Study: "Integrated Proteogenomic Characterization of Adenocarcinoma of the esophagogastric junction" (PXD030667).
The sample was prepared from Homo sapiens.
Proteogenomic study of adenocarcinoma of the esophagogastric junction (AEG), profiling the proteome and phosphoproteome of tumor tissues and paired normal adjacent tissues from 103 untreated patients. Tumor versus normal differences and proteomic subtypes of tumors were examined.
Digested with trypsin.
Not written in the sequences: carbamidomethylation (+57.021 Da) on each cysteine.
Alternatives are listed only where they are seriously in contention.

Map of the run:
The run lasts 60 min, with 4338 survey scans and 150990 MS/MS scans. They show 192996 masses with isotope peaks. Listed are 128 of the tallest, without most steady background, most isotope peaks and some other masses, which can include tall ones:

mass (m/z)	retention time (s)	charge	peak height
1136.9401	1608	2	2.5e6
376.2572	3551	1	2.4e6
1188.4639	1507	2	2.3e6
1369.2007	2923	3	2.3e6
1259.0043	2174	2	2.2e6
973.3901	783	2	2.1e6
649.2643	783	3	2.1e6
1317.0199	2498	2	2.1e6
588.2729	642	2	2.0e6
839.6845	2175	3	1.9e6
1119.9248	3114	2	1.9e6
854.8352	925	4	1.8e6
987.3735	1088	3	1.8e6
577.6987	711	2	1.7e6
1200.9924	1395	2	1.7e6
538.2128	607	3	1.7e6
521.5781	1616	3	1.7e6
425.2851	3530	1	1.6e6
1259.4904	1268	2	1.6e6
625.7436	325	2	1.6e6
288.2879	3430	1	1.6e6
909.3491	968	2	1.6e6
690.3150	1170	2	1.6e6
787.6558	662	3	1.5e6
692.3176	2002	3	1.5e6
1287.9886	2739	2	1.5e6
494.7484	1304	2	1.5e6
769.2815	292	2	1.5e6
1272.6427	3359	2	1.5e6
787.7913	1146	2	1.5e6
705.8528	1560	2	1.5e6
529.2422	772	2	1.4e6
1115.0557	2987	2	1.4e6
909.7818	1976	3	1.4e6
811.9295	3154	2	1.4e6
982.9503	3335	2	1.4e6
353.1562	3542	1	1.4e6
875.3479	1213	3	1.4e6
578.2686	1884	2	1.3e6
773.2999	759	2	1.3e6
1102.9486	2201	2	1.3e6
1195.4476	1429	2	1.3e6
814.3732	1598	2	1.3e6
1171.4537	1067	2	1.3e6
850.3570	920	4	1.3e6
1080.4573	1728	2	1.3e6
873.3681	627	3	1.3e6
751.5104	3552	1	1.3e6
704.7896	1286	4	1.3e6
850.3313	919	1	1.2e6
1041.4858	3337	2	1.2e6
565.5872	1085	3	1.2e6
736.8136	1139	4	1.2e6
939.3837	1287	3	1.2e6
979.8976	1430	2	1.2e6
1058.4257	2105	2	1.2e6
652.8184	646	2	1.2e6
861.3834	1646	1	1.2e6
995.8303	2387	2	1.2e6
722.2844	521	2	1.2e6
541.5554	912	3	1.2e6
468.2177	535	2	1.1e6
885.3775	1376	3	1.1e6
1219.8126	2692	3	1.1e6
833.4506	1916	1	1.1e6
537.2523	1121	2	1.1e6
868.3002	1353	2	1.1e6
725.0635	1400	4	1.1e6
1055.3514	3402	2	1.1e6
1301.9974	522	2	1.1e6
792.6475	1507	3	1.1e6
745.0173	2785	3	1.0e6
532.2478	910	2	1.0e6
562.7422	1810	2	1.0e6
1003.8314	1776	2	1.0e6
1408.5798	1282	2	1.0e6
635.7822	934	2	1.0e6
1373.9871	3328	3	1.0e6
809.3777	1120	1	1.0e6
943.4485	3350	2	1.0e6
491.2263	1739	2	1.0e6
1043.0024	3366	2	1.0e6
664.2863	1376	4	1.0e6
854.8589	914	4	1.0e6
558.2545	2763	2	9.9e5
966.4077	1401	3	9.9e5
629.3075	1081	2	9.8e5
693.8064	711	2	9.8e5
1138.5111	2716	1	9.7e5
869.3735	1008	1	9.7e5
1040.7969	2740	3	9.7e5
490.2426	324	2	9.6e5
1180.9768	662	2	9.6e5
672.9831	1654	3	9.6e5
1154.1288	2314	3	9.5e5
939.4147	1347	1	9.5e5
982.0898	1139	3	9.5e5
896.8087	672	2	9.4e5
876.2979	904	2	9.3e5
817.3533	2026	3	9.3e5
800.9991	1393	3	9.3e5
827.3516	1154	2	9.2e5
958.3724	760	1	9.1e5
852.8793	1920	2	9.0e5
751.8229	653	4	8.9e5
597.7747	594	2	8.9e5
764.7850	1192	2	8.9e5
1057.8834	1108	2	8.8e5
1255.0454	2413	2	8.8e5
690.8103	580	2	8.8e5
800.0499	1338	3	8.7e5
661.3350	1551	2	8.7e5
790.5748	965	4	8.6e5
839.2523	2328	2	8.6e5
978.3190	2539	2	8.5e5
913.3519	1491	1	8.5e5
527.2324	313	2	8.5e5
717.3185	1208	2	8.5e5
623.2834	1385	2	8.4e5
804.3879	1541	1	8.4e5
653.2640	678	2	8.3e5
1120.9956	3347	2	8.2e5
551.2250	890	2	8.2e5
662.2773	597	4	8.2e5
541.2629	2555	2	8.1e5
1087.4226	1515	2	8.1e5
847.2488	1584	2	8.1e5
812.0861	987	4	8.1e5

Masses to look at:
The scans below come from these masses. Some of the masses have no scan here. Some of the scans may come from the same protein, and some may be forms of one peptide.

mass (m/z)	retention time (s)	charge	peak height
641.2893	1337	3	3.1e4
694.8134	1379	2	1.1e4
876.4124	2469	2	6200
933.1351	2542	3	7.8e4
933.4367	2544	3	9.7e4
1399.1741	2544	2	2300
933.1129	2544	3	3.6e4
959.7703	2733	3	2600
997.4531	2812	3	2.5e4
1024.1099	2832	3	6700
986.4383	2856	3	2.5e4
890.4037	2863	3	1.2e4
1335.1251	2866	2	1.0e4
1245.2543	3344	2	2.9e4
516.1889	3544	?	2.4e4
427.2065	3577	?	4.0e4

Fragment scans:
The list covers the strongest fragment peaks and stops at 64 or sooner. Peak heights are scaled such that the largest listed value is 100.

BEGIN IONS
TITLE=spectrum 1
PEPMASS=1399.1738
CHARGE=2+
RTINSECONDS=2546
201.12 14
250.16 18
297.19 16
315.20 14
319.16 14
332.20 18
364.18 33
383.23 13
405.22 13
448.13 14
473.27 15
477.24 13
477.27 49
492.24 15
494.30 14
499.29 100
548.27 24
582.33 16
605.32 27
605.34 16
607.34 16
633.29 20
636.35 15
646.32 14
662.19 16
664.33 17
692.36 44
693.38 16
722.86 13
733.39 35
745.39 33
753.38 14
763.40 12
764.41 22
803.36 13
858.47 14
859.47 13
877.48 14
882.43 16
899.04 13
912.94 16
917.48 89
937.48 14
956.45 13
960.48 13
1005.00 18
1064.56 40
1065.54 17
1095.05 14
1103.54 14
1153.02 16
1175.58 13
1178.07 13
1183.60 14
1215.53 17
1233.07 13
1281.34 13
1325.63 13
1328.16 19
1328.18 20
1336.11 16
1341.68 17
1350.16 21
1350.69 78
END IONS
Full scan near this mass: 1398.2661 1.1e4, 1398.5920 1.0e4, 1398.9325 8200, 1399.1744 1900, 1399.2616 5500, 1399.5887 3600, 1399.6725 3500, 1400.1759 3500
Identified fragments: [(315.20, "y3 +PAK"), (499.29, "y5 +PS"), (636.35, "y6 +H"), (733.39, "y7 +P"), (917.48, "y9 +PS"), (1064.56, "y10 +F"), (201.12, "b2 +TV"), (364.18, "b3 +Y"), (477.27, "b4 +L"), (605.34, "b5 +Q"), (692.36, "b6 +S"), (763.40, "b7 +A"), (297.19, "y3-H2O"), (745.39, "b7-H2O"), (858.47, "b8-H2O"), (859.47, "b8-NH3"), (1233.07, "b23-H2O++"), (1350.16, "parent-H3PO4++"), (492.24, "int YLQS")]
Assignment: TVYLQSALSSSTS[Phospho]AEKFPSPHPSPAK
Reliability: 25%
Could also be: TVYLQSALSS[Phospho]STSAEKFPSPHPSPAK [15%]; TVYLQSALSSS[Phospho]TSAEKFPSPHPSPAK [15%]; TVYLQSALS[Phospho]SSTSAEKFPSPHPSPAK [15%]
Too few site-determining ions to place the modification firmly.
From: Etoposide-induced protein 2.4 homolog (EI24, O14681), if the peptide is right

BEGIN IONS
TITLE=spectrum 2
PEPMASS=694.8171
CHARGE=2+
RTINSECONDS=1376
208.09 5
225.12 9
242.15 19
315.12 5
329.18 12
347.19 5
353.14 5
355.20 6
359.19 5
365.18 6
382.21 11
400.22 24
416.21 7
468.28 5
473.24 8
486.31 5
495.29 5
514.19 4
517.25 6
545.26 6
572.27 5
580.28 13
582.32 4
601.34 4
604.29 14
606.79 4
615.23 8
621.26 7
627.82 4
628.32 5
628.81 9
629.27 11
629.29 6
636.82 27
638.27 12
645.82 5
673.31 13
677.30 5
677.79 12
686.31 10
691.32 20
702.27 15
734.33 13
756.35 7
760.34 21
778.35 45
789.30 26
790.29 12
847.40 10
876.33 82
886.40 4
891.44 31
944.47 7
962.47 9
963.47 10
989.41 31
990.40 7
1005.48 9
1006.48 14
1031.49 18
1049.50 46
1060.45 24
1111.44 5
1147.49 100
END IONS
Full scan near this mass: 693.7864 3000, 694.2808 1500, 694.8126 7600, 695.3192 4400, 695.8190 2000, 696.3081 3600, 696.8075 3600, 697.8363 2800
Identified fragments: [(347.19, "y3 +AEK"), (514.19, "y4 +S[Phospho]"), (615.23, "y5 +T"), (702.27, "y6 +S"), (789.30, "y7 +S"), (876.33, "y8 +S"), (989.41, "y9 +L"), (1060.45, "y10 +A"), (1147.49, "y11 +S"), (638.27, "y12++ +Q"), (242.15, "b2 +LQ"), (329.18, "b3 +S"), (400.22, "b4 +A"), (416.21, "y4-H3PO4"), (604.29, "y6-H3PO4"), (691.32, "y7-H3PO4"), (778.35, "y8-H3PO4"), (891.44, "y9-H3PO4"), (962.47, "y10-H3PO4"), (1049.50, "y11-H3PO4"), (629.27, "y12-H2O++"), (225.12, "b2-NH3"), (382.21, "b4-H2O"), (495.29, "b5-H2O"), (582.32, "b6-H2O"), (944.47, "b10-H3PO4"), (645.82, "parent-H3PO4++"), (359.19, "int SALS"), (963.47, "y10-H3PO4 isotope")]
Assignment: LQSALSSSTS[Phospho]AEK
Reliability: 98%
From: Etoposide-induced protein 2.4 homolog (EI24, O14681)

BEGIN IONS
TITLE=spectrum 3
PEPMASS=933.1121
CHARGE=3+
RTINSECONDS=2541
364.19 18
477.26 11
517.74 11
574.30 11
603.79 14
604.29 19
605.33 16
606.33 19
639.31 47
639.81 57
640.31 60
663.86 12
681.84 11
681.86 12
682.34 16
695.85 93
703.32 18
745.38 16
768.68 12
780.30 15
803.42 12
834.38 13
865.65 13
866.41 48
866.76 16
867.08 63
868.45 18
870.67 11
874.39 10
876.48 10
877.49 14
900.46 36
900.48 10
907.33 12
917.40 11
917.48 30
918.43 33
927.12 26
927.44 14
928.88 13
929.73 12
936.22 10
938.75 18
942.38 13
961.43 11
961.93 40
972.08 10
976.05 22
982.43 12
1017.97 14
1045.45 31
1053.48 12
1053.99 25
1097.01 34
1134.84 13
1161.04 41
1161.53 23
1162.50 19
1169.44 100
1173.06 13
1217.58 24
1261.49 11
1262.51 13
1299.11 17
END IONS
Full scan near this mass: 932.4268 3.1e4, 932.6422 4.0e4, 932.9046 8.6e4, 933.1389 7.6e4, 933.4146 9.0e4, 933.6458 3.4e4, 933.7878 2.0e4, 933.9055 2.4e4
Identified fragments: [(917.48, "y9"), (874.39, "y16++"), (961.43, "y18++ +SS"), (1017.97, "y19++ +L"), (1053.48, "y20++ +A"), (1097.01, "y21++ +S"), (1161.04, "y22++ +Q"), (1217.58, "y23++ +L"), (1299.11, "y24++ +Y"), (866.41, "y24+++"), (364.19, "b3 +TVY"), (477.26, "b4 +L"), (605.33, "b5 +Q"), (876.48, "b8 +SAL"), (745.38, "b7-H2O"), (900.46, "parent-H3PO4+++"), (927.12, "parent-H2O+++"), (927.44, "parent-NH3+++")]
Assignment: TVYLQSALSSSTS[Phospho]AEKFPSPHPSPAK
Reliability: 30%
Could also be: TVYLQSALSSS[Phospho]TSAEKFPSPHPSPAK [25%]; TVYLQSALSSST[Phospho]SAEKFPSPHPSPAK [10%]; TVYLQSALSS[Phospho]STSAEKFPSPHPSPAK [5%]
Too few site-determining ions to place the modification firmly.
From: Etoposide-induced protein 2.4 homolog (EI24, O14681), if the peptide is right

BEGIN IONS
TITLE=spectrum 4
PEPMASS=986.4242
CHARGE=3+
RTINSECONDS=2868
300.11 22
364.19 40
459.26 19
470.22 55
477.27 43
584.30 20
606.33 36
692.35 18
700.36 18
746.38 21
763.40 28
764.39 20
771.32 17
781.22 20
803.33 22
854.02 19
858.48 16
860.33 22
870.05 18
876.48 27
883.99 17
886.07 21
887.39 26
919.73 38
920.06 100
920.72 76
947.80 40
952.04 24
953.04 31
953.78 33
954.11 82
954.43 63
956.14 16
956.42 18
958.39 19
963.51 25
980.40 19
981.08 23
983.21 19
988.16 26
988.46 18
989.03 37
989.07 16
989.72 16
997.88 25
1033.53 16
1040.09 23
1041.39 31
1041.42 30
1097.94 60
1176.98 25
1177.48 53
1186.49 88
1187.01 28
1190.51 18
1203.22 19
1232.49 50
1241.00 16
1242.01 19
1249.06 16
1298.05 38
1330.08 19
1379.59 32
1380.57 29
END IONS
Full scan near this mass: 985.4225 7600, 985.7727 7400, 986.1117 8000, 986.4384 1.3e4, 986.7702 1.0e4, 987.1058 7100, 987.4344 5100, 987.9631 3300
Identified fragments: [(860.33, "y14++"), (997.88, "y17++ +SST"), (1041.42, "y18++ +S"), (1097.94, "y19++ +L"), (1176.98, "y21++ +SA"), (1241.00, "y22++ +Q"), (919.73, "y24+++ +YL"), (364.19, "b3 +TVY"), (477.27, "b4 +L"), (692.35, "b6 +QS"), (763.40, "b7 +A"), (876.48, "b8 +L"), (963.51, "b9 +S"), (1232.49, "y22-NH3++"), (1330.08, "y24-H3PO4++"), (459.26, "b4-H2O"), (746.38, "b7-NH3"), (858.48, "b8-H2O"), (1033.53, "b10-NH3"), (953.78, "parent-H3PO4+++"), (920.06, "y24+++ isotope"), (954.11, "parent-H3PO4+++ isotope"), (1177.48, "y21++ isotope")]
Assignment: TVYLQSALSSSTS[Phospho]AEKFPS[Phospho]PHPS[Phospho]PAK
Reliability: 40%
Could also be: TVYLQSALSSS[Phospho]TSAEKFPS[Phospho]PHPS[Phospho]PAK [5%]; TVYLQSALSS[Phospho]STSAEKFPS[Phospho]PHPS[Phospho]PAK [5%]
Too few site-determining ions to place the modification firmly.
From: Etoposide-induced protein 2.4 homolog (EI24, O14681), if the peptide is right

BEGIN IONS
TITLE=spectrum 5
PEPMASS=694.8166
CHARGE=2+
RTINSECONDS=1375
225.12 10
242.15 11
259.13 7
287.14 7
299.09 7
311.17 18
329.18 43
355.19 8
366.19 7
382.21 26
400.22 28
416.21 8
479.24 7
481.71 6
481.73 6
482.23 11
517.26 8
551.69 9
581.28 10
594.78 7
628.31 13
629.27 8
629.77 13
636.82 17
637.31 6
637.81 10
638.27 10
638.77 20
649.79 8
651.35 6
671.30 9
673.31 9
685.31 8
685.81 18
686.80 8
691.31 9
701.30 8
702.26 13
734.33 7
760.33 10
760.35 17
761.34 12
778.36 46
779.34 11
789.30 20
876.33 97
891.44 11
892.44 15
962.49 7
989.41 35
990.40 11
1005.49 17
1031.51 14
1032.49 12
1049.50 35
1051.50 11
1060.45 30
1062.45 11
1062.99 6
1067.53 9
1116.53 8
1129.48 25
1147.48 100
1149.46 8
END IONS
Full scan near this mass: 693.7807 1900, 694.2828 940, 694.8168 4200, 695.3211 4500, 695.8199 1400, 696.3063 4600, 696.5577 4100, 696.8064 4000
The same precursor as scan 2 and at about the same time. The peaks in common include that scan's b4, y6, y7, y8, y9, y10, y11 and y12++.
Identified fragments: [(702.26, "y6"), (789.30, "y7 +S"), (876.33, "y8 +S"), (989.41, "y9 +L"), (1060.45, "y10 +A"), (1147.48, "y11 +S"), (638.27, "y12++ +Q"), (242.15, "b2 +LQ"), (329.18, "b3 +S"), (400.22, "b4 +A"), (259.13, "y2-NH3"), (416.21, "y4-H3PO4"), (517.26, "y5-H3PO4"), (691.31, "y7-H3PO4"), (778.36, "y8-H3PO4"), (891.44, "y9-H3PO4"), (1049.50, "y11-H3PO4"), (1129.48, "y11-H2O"), (629.27, "y12-H2O++"), (225.12, "b2-NH3"), (311.17, "b3-H2O"), (382.21, "b4-H2O"), (685.81, "parent-H2O++")]
Assignment: LQSALSSSTS[Phospho]AEK
Reliability: 90%
Could also be: LQSALSSST[Phospho]SAEK [5%]
Too few site-determining ions to place the modification firmly.
From: Etoposide-induced protein 2.4 homolog (EI24, O14681)

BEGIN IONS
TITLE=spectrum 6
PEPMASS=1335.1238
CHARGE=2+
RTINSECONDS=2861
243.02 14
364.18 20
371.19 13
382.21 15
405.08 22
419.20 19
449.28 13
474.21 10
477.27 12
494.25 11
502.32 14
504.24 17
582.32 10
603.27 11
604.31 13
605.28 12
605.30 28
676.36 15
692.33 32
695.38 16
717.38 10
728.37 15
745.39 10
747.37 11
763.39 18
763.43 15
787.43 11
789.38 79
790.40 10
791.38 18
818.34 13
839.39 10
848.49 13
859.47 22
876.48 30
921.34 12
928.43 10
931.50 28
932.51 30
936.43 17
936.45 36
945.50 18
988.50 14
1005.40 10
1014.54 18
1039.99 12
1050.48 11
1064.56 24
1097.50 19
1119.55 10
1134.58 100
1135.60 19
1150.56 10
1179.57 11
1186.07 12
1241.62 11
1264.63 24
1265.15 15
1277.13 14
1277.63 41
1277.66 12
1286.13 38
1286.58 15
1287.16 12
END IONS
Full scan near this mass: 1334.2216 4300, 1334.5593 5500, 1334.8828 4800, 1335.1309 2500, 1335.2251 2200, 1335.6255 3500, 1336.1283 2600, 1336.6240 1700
Identified fragments: [(371.19, "y4"), (605.30, "y6 +PH"), (692.33, "y7 +S"), (789.38, "y8 +P"), (936.45, "y9 +F"), (1064.56, "y10 +K"), (1264.63, "y12 +AE"), (364.18, "b3 +TVY"), (477.27, "b4 +L"), (763.39, "b7 +QSA"), (876.48, "b8 +L"), (1186.07, "y23-H3PO4++"), (745.39, "b7-H2O"), (945.50, "b9-H2O"), (1119.55, "b11-H2O"), (1241.62, "b24-H3PO4++"), (449.28, "a4"), (1286.13, "parent-H3PO4++"), (419.20, "int PSPH")]
Assignment: TVYLQSALSSSTS[Phospho]AEKFPSPHPSPA
Reliability: 40%
Could also be: TVYLQSALSSS[Phospho]TSAEKFPSPHPSPA [25%]; TVYLQSALS[Phospho]SSTSAEKFPSPHPSPA [20%]; TVYLQSALSS[Phospho]STSAEKFPSPHPSPA [10%]
Too few site-determining ions to place the modification firmly.
From: Etoposide-induced protein 2.4 homolog (EI24, O14681)

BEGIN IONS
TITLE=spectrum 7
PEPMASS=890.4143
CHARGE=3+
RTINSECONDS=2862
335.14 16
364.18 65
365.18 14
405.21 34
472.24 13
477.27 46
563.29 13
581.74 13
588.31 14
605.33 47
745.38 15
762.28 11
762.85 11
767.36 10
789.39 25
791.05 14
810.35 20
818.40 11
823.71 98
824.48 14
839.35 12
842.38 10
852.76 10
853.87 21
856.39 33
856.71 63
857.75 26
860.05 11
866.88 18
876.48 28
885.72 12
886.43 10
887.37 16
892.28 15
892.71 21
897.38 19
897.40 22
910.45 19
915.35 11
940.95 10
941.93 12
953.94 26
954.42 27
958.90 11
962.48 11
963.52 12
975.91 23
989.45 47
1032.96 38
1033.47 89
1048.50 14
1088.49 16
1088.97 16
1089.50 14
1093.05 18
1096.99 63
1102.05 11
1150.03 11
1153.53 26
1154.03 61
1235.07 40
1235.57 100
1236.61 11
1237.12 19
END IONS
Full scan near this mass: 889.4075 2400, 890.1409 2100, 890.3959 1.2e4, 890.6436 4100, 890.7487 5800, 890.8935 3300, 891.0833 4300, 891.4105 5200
Identified fragments: [(789.39, "y8"), (810.35, "y15++"), (853.87, "y16++ +S"), (897.40, "y17++ +S"), (953.94, "y18++ +L"), (1032.96, "y20++ +SA"), (1096.99, "y21++ +Q"), (1153.53, "y22++ +L"), (1235.07, "y23++ +Y"), (823.71, "y23+++"), (364.18, "b3 +TVY"), (477.27, "b4 +L"), (605.33, "b5 +Q"), (876.48, "b8 +SAL"), (963.52, "b9 +S"), (940.95, "b17++"), (989.45, "b18++ +P"), (1150.03, "b21++ +SPH"), (1088.49, "y21-NH3++"), (588.31, "b5-NH3"), (745.38, "b7-H2O"), (818.40, "b16-H3PO4++"), (857.75, "parent-H3PO4+++"), (405.21, "int YLQ"), (1154.03, "y22++ isotope"), (1235.57, "y23++ isotope")]
Assignment: TVYLQSALSSSTS[Phospho]AEKFPSPHPSPA
Reliability: 35%
Could also be: TVYLQSALSSS[Phospho]TSAEKFPSPHPSPA [30%]; TVYLQSALSSSTSAEKFPS[Phospho]PHPSPA [15%]; TVYLQSALSSST[Phospho]SAEKFPSPHPSPA [10%]
Too few site-determining ions to place the modification firmly.
From: Etoposide-induced protein 2.4 homolog (EI24, O14681)

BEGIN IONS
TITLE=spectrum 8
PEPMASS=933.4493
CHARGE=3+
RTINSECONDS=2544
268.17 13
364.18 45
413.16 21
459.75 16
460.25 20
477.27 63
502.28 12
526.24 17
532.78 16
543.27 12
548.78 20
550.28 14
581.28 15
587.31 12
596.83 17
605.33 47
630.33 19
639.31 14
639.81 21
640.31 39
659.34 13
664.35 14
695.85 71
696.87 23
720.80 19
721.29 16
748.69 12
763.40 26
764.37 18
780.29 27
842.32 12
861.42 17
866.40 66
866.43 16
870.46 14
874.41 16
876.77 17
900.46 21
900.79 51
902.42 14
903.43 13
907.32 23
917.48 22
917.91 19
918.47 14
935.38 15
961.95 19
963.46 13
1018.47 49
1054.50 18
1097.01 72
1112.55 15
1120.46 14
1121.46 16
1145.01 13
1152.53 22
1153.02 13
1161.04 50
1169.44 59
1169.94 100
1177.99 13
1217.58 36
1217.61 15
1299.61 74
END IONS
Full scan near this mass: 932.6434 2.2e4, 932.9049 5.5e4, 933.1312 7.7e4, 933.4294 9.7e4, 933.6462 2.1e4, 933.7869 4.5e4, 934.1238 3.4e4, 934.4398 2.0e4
Identified fragments: [(917.48, "y9"), (532.78, "y10++ +F"), (596.83, "y11++ +K"), (696.87, "y13++ +AE"), (874.41, "y16++ +STS[Phospho]"), (917.91, "y17++ +S"), (1097.01, "y21++"), (1161.04, "y22++ +Q"), (1217.58, "y23++ +L"), (364.18, "b3 +TVY"), (477.27, "b4 +L"), (605.33, "b5 +Q"), (763.40, "b7 +SA"), (1152.53, "y22-NH3++"), (587.31, "b5-H2O"), (900.46, "parent-H3PO4+++"), (900.79, "parent-H3PO4+++ isotope")]
Assignment: TVYLQSALSSSTS[Phospho]AEKFPSPHPSPAK with an M+1 precursor
Reliability: 35%
Could also be: TVYLQSALSSS[Phospho]TSAEKFPSPHPSPAK with an M+1 precursor [30%]; TVYLQSALSSST[Phospho]SAEKFPSPHPSPAK with an M+1 precursor [15%]; TVYLQSALSS[Phospho]STSAEKFPSPHPSPAK with an M+1 precursor [5%]
Too few site-determining ions to place the modification firmly.
From: Etoposide-induced protein 2.4 homolog (EI24, O14681)

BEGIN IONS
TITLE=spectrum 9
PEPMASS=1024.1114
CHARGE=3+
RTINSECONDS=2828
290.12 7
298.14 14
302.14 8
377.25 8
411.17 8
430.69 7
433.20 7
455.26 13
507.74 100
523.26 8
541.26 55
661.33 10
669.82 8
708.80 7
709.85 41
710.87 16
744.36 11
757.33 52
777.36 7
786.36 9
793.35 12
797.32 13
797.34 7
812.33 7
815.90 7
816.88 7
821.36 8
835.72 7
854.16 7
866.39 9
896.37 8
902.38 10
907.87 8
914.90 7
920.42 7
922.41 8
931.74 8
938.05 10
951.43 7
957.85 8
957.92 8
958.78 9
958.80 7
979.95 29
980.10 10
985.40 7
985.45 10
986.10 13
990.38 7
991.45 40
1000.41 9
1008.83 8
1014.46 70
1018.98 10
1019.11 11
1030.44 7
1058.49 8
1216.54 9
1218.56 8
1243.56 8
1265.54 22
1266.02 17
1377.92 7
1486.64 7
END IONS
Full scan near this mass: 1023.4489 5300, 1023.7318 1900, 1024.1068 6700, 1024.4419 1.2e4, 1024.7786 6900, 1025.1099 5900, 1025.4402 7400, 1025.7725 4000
Identified fragments: [(455.26, "y5"), (1014.46, "y10"), (507.74, "y10++"), (661.33, "y13++ +PPL"), (709.85, "y14++ +P"), (793.35, "y15++ +S[Phospho]"), (1265.54, "y24++"), (541.26, "b6"), (902.38, "b9 +PS[Phospho]P"), (744.36, "y15-H3PO4++"), (1216.54, "y24-H3PO4++"), (523.26, "b6-H2O"), (991.45, "parent-H3PO4+++"), (298.14, "int APE")]
Assignment: ATAPEAPS[Phospho]PPSADVNS[Phospho]PPPLPPPTS[Phospho]PGGPK
Reliability: 30%
Could also be: ATAPEAPSPPS[Phospho]ADVNS[Phospho]PPPLPPPTS[Phospho]PGGPK [20%]; ATAPEAPS[Phospho]PPSADVNS[Phospho]PPPLPPPT[Phospho]SPGGPK [5%]
Too few site-determining ions to place the modification firmly.
From: Zinc finger protein ZFPM1 (ZFPM1, Q8IX07), if the peptide is right

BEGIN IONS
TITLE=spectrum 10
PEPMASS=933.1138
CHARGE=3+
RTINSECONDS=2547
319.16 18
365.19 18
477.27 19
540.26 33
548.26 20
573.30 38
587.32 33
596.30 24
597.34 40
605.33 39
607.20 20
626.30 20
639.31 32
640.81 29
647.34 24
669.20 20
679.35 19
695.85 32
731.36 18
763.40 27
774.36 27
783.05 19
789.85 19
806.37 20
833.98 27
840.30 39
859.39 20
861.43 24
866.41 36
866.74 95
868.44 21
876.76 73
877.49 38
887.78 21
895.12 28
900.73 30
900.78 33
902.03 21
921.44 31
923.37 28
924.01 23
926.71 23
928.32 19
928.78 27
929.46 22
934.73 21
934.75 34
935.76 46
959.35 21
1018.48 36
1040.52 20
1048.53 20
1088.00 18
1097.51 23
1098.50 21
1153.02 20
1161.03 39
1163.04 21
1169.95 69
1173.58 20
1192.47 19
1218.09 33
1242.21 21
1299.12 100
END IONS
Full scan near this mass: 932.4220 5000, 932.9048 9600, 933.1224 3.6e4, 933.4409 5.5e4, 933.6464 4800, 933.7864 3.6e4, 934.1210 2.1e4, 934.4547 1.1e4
Identified fragments: [(1161.03, "y22++"), (1299.12, "y24++ +YL"), (866.41, "y24+++"), (477.27, "b4"), (605.33, "b5 +Q"), (763.40, "b7 +SA"), (1088.00, "y21-H2O++"), (587.32, "b5-H2O"), (866.74, "y24+++ isotope")]
Assignment: TVYLQSALSSSTSAEKFPS[Phospho]PHPSPAK
Reliability: 30%
Could also be: TVYLQSALSSSTSAEKFPSPHPS[Phospho]PAK [20%]
Too few site-determining ions to place the modification firmly.
From: Etoposide-induced protein 2.4 homolog (EI24, O14681), if the peptide is right

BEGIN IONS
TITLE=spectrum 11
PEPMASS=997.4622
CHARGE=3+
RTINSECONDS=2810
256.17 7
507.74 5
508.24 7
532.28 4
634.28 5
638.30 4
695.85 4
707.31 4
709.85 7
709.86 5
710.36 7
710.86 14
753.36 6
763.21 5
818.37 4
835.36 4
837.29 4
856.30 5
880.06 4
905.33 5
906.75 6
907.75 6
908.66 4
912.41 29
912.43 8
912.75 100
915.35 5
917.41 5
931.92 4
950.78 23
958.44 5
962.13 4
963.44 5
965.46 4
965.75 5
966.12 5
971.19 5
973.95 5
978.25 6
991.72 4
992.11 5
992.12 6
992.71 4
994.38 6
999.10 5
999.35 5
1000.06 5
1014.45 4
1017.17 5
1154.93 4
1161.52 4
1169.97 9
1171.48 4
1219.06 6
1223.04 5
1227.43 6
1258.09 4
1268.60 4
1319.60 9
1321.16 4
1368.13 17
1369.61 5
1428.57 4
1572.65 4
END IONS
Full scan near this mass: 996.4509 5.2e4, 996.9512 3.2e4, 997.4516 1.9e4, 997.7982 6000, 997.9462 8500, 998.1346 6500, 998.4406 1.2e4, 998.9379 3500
Identified fragments: [(917.41, "y9"), (1014.45, "y10 +P"), (507.74, "y10++"), (709.85, "y14++"), (753.36, "y15++ +S"), (638.30, "b7"), (1572.65, "b16"), (710.36, "y14++ isotope")]
Assignment: ATAPEAPS[Phospho]PPSADVNSPPPLPPPTS[Phospho]PGGPK
Reliability: 40%
Could also be: ATAPEAPSPPSADVNS[Phospho]PPPLPPPTS[Phospho]PGGPK [5%]
Too few site-determining ions to place the modification firmly.
From: Zinc finger protein ZFPM1 (ZFPM1, Q8IX07), if the peptide is right

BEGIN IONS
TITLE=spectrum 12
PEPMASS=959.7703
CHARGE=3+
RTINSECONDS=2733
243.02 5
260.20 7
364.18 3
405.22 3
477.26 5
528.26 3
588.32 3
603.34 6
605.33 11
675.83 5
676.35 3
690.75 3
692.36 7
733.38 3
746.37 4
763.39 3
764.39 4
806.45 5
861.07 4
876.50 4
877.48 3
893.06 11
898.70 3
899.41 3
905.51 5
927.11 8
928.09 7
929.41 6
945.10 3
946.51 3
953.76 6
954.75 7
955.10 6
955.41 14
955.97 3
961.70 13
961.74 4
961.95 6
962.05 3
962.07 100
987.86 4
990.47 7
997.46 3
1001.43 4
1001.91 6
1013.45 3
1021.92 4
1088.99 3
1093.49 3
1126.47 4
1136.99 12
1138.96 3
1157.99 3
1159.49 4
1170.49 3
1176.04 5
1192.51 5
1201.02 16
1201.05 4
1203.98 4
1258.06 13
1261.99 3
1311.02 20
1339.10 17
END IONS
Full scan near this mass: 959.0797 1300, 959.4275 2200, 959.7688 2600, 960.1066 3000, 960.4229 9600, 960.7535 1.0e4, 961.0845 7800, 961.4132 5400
Identified fragments: [(1001.43, "y18++"), (1093.49, "y20++ +AL"), (1136.99, "y21++ +S"), (1201.02, "y22++ +Q"), (1339.10, "y24++ +YL"), (893.06, "y24+++"), (364.18, "b3 +TVY"), (477.26, "b4 +L"), (605.33, "b5 +Q"), (692.36, "b6 +S"), (763.39, "b7 +A"), (876.50, "b8 +L"), (1192.51, "y22-NH3++"), (746.37, "b7-NH3"), (946.51, "b9-NH3"), (927.11, "parent-H3PO4+++"), (953.76, "parent-H2O+++")]
Assignment: TVYLQSALSSSTSAEKFPS[Phospho]PHPS[Phospho]PAK
Reliability: 15%
Could also be: TVYLQSALS[Phospho]SSTSAEKFPSPHPS[Phospho]PAK [15%]; TVYLQSALSSSTS[Phospho]AEKFPSPHPS[Phospho]PAK [10%]; TVYLQSALSS[Phospho]STSAEKFPSPHPS[Phospho]PAK [10%]
Too few site-determining ions to place the modification firmly.
From: Etoposide-induced protein 2.4 homolog (EI24, O14681), if the peptide is right

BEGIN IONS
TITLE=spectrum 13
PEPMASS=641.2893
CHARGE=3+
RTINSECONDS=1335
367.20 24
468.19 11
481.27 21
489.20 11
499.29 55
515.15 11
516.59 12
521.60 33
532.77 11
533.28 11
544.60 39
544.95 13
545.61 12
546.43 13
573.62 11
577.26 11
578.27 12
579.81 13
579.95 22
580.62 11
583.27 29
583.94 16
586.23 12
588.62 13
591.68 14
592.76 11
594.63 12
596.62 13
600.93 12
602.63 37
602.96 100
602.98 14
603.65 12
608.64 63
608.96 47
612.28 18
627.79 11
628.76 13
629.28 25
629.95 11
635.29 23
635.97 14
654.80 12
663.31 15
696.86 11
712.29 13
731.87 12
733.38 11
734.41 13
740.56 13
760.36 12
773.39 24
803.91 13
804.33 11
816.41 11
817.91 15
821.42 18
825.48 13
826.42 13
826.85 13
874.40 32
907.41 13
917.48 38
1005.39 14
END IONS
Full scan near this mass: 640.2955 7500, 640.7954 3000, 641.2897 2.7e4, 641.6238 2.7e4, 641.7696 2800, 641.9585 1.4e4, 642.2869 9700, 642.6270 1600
Identified fragments: [(499.29, "y5"), (733.38, "y7 +PH"), (367.20, "y7++"), (917.48, "y9 +PS"), (532.77, "y10++ +F"), (696.86, "y13++ +AEK"), (874.40, "y16++ +STS[Phospho]"), (583.27, "y16+++"), (612.28, "y17+++ +S"), (1005.39, "b9"), (712.29, "b13++"), (804.33, "b15++ +PS"), (481.27, "y5-H2O"), (907.41, "b9-H3PO4"), (586.23, "b11-H2O++"), (663.31, "b13-H3PO4++"), (608.64, "parent-H3PO4+++"), (635.29, "parent-H2O+++")]
Assignment: SSSTS[Phospho]AEKFPSPHPSPAK
Reliability: 25%
Could also be: SSS[Phospho]TSAEKFPSPHPSPAK [25%]; SSST[Phospho]SAEKFPSPHPSPAK [15%]; S[Phospho]SSTSAEKFPSPHPSPAK [10%]
Too few site-determining ions to place the modification firmly.
From: Etoposide-induced protein 2.4 homolog (EI24, O14681), if the peptide is right

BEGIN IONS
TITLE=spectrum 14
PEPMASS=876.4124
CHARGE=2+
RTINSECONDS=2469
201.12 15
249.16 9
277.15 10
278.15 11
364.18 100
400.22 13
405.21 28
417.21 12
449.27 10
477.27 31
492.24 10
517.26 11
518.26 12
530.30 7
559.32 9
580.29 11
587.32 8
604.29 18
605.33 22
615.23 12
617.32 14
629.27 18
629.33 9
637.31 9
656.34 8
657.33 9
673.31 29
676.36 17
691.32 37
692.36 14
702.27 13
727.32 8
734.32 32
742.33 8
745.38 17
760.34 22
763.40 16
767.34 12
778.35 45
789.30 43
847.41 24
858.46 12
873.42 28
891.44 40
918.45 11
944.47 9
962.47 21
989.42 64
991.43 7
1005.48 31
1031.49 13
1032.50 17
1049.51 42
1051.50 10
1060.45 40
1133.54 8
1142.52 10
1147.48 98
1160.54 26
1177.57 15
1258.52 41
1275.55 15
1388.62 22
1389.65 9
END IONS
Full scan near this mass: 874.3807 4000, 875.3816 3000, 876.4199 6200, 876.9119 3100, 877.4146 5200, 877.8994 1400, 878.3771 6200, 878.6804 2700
Compared with scan 2, the neutral mass is about 363.19 Da heavier. Shared peaks include that scan's y5, y6, y7, y9, y10 and y11. Moved by the same mass: that scan's b2 to 605.33 (b5 here), b3 to 692.36 (b6 here), b4 to 763.40 (b7 here).
Identified fragments: [(615.23, "y5"), (702.27, "y6 +S"), (789.30, "y7 +S"), (989.42, "y9 +LS"), (1060.45, "y10 +A"), (1147.48, "y11 +S"), (1275.55, "y12 +Q"), (1388.62, "y13 +L"), (201.12, "b2 +TV"), (364.18, "b3 +Y"), (477.27, "b4 +L"), (605.33, "b5 +Q"), (692.36, "b6 +S"), (763.40, "b7 +A"), (517.26, "y5-H3PO4"), (604.29, "y6-H3PO4"), (691.32, "y7-H3PO4"), (778.35, "y8-H3PO4"), (891.44, "y9-H3PO4"), (962.47, "y10-H3PO4"), (1049.51, "y11-H3PO4"), (1177.57, "y12-H3PO4"), (1258.52, "y12-NH3"), (629.27, "y12-H2O++"), (767.34, "y14-H2O++"), (587.32, "b5-H2O"), (745.38, "b7-H2O"), (858.46, "b8-H2O"), (449.27, "a4"), (249.16, "int YL-CO"), (277.15, "int YL"), (400.22, "int LQSA"), (405.21, "int YLQ"), (492.24, "int YLQS")]
Assignment: TVYLQSALSSSTS[Phospho]AEK
Reliability: 75%
Could also be: TVYLQSALSSST[Phospho]SAEK [20%]
Too few site-determining ions to place the modification firmly.
From: Etoposide-induced protein 2.4 homolog (EI24, O14681)

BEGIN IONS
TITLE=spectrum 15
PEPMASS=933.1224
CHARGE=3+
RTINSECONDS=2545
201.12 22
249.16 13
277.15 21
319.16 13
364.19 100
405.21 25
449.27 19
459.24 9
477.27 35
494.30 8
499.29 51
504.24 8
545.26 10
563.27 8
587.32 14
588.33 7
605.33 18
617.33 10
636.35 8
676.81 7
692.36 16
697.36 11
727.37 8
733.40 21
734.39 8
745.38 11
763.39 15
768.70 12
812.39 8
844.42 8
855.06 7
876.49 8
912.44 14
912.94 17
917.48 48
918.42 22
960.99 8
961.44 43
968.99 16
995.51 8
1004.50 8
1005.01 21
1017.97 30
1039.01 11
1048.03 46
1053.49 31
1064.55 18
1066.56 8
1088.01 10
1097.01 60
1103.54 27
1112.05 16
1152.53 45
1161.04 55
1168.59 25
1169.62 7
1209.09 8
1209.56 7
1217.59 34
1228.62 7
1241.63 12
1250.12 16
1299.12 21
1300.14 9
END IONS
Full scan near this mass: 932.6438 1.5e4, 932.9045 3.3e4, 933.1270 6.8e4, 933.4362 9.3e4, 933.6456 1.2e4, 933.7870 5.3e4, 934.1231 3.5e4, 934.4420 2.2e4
Identified fragments: [(499.29, "y5"), (636.35, "y6 +H"), (733.40, "y7 +P"), (917.48, "y9 +PS"), (459.24, "y9++"), (1064.55, "y10 +F"), (961.44, "y18++"), (1017.97, "y19++ +L"), (1053.49, "y20++ +A"), (1097.01, "y21++ +S"), (1161.04, "y22++ +Q"), (1217.59, "y23++ +L"), (1299.12, "y24++ +Y"), (201.12, "b2 +TV"), (364.19, "b3 +Y"), (477.27, "b4 +L"), (605.33, "b5 +Q"), (692.36, "b6 +S"), (763.39, "b7 +A"), (876.49, "b8 +L"), (912.44, "y18-H3PO4++"), (968.99, "y19-H3PO4++"), (1004.50, "y20-H3PO4++"), (1048.03, "y21-H3PO4++"), (1088.01, "y21-H2O++"), (1112.05, "y22-H3PO4++"), (1152.53, "y22-NH3++"), (1168.59, "y23-H3PO4++"), (1209.09, "y23-NH3++"), (1250.12, "y24-H3PO4++"), (587.32, "b5-H2O"), (745.38, "b7-H2O"), (1241.63, "b24-H3PO4++"), (449.27, "a4"), (249.16, "int YL-CO"), (277.15, "int YL"), (405.21, "int YLQ"), (912.94, "y18-H3PO4++ isotope")]
Assignment: TVYLQSALSSSTS[Phospho]AEKFPSPHPSPAK
Reliability: 25%
Could also be: TVYLQSALSS[Phospho]STSAEKFPSPHPSPAK [20%]; TVYLQSALSSS[Phospho]TSAEKFPSPHPSPAK [20%]; TVYLQSALS[Phospho]SSTSAEKFPSPHPSPAK [20%]
Too few site-determining ions to place the modification firmly.
From: Etoposide-induced protein 2.4 homolog (EI24, O14681)

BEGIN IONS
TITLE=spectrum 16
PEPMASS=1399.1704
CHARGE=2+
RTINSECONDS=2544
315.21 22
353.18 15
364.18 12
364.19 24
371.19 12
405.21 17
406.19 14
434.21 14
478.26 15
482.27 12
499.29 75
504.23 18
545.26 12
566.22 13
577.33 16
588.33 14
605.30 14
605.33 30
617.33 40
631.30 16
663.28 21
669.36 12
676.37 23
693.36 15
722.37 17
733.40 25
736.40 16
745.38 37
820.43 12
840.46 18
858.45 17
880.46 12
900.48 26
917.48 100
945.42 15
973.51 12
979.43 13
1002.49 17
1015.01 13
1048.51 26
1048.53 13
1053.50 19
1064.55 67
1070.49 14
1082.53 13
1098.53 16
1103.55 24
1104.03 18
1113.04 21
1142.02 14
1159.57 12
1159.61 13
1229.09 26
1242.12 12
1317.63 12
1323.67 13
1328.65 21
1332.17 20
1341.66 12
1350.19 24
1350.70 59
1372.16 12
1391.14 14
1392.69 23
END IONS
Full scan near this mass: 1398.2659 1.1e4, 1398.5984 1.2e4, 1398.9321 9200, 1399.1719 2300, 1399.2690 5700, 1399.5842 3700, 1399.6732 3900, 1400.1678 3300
Identified fragments: [(315.21, "y3 +PAK"), (499.29, "y5 +PS"), (733.40, "y7 +PH"), (820.43, "y8 +S"), (917.48, "y9 +P"), (1064.55, "y10 +F"), (1053.50, "y20++"), (364.19, "b3 +TVY"), (605.33, "b5 +LQ"), (482.27, "y5-NH3"), (745.38, "b7-H2O"), (1317.63, "b25-NH3++"), (1350.19, "parent-H3PO4++"), (405.21, "int YLQ"), (1350.70, "parent-H3PO4++ isotope")]
Assignment: TVYLQSALS[Phospho]SSTSAEKFPSPHPSPAK
Reliability: 20%
Could also be: TVYLQSALSSSTS[Phospho]AEKFPSPHPSPAK [20%]; TVYLQSALSSS[Phospho]TSAEKFPSPHPSPAK [15%]; TVYLQSALSS[Phospho]STSAEKFPSPHPSPAK [10%]
Too few site-determining ions to place the modification firmly.
From: Etoposide-induced protein 2.4 homolog (EI24, O14681), if the peptide is right

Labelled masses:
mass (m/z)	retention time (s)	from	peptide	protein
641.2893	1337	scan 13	SSSTS[Phospho]AEKFPSPHPSPAK (only a guess)	EI24, if the peptide is right
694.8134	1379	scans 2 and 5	LQSALSSSTS[Phospho]AEK	EI24
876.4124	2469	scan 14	TVYLQSALSSSTS[Phospho]AEK (site uncertain)	EI24
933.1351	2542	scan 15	TVYLQSALSSSTS[Phospho]AEKFPSPHPSPAK (site uncertain)	EI24
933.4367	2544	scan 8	TVYLQSALSSSTS[Phospho]AEKFPSPHPSPAK with an M+1 precursor (site uncertain)	EI24
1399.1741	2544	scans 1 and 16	TVYLQSALSSSTS[Phospho]AEKFPSPHPSPAK (only a guess)	EI24, if the peptide is right
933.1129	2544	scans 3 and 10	TVYLQSALSSSTSAEKFPS[Phospho]PHPSPAK (only a guess)	EI24, if the peptide is right
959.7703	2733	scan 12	TVYLQSALSSSTSAEKFPS[Phospho]PHPS[Phospho]PAK (only a guess)	EI24, if the peptide is right
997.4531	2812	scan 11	ATAPEAPS[Phospho]PPSADVNSPPPLPPPTS[Phospho]PGGPK (only a guess)	ZFPM1, if the peptide is right
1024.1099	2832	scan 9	ATAPEAPS[Phospho]PPSADVNS[Phospho]PPPLPPPTS[Phospho]PGGPK (only a guess)	ZFPM1, if the peptide is right
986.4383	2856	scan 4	TVYLQSALSSSTS[Phospho]AEKFPS[Phospho]PHPS[Phospho]PAK (only a guess)	EI24, if the peptide is right
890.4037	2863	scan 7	TVYLQSALSSSTS[Phospho]AEKFPSPHPSPA (site uncertain)	EI24
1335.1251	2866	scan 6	TVYLQSALSSSTS[Phospho]AEKFPSPHPSPA (site uncertain)	EI24
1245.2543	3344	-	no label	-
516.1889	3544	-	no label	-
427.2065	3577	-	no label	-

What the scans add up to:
- Scans 2, 5, 6, 7, 8, 14 and 15: 4 peptides of Etoposide-induced protein 2.4 homolog (EI24, O14681). These scans cover residues 308-333 of its 340 residues. Scans 1, 3, 4, 10, 12, 13 and 16 may belong here too.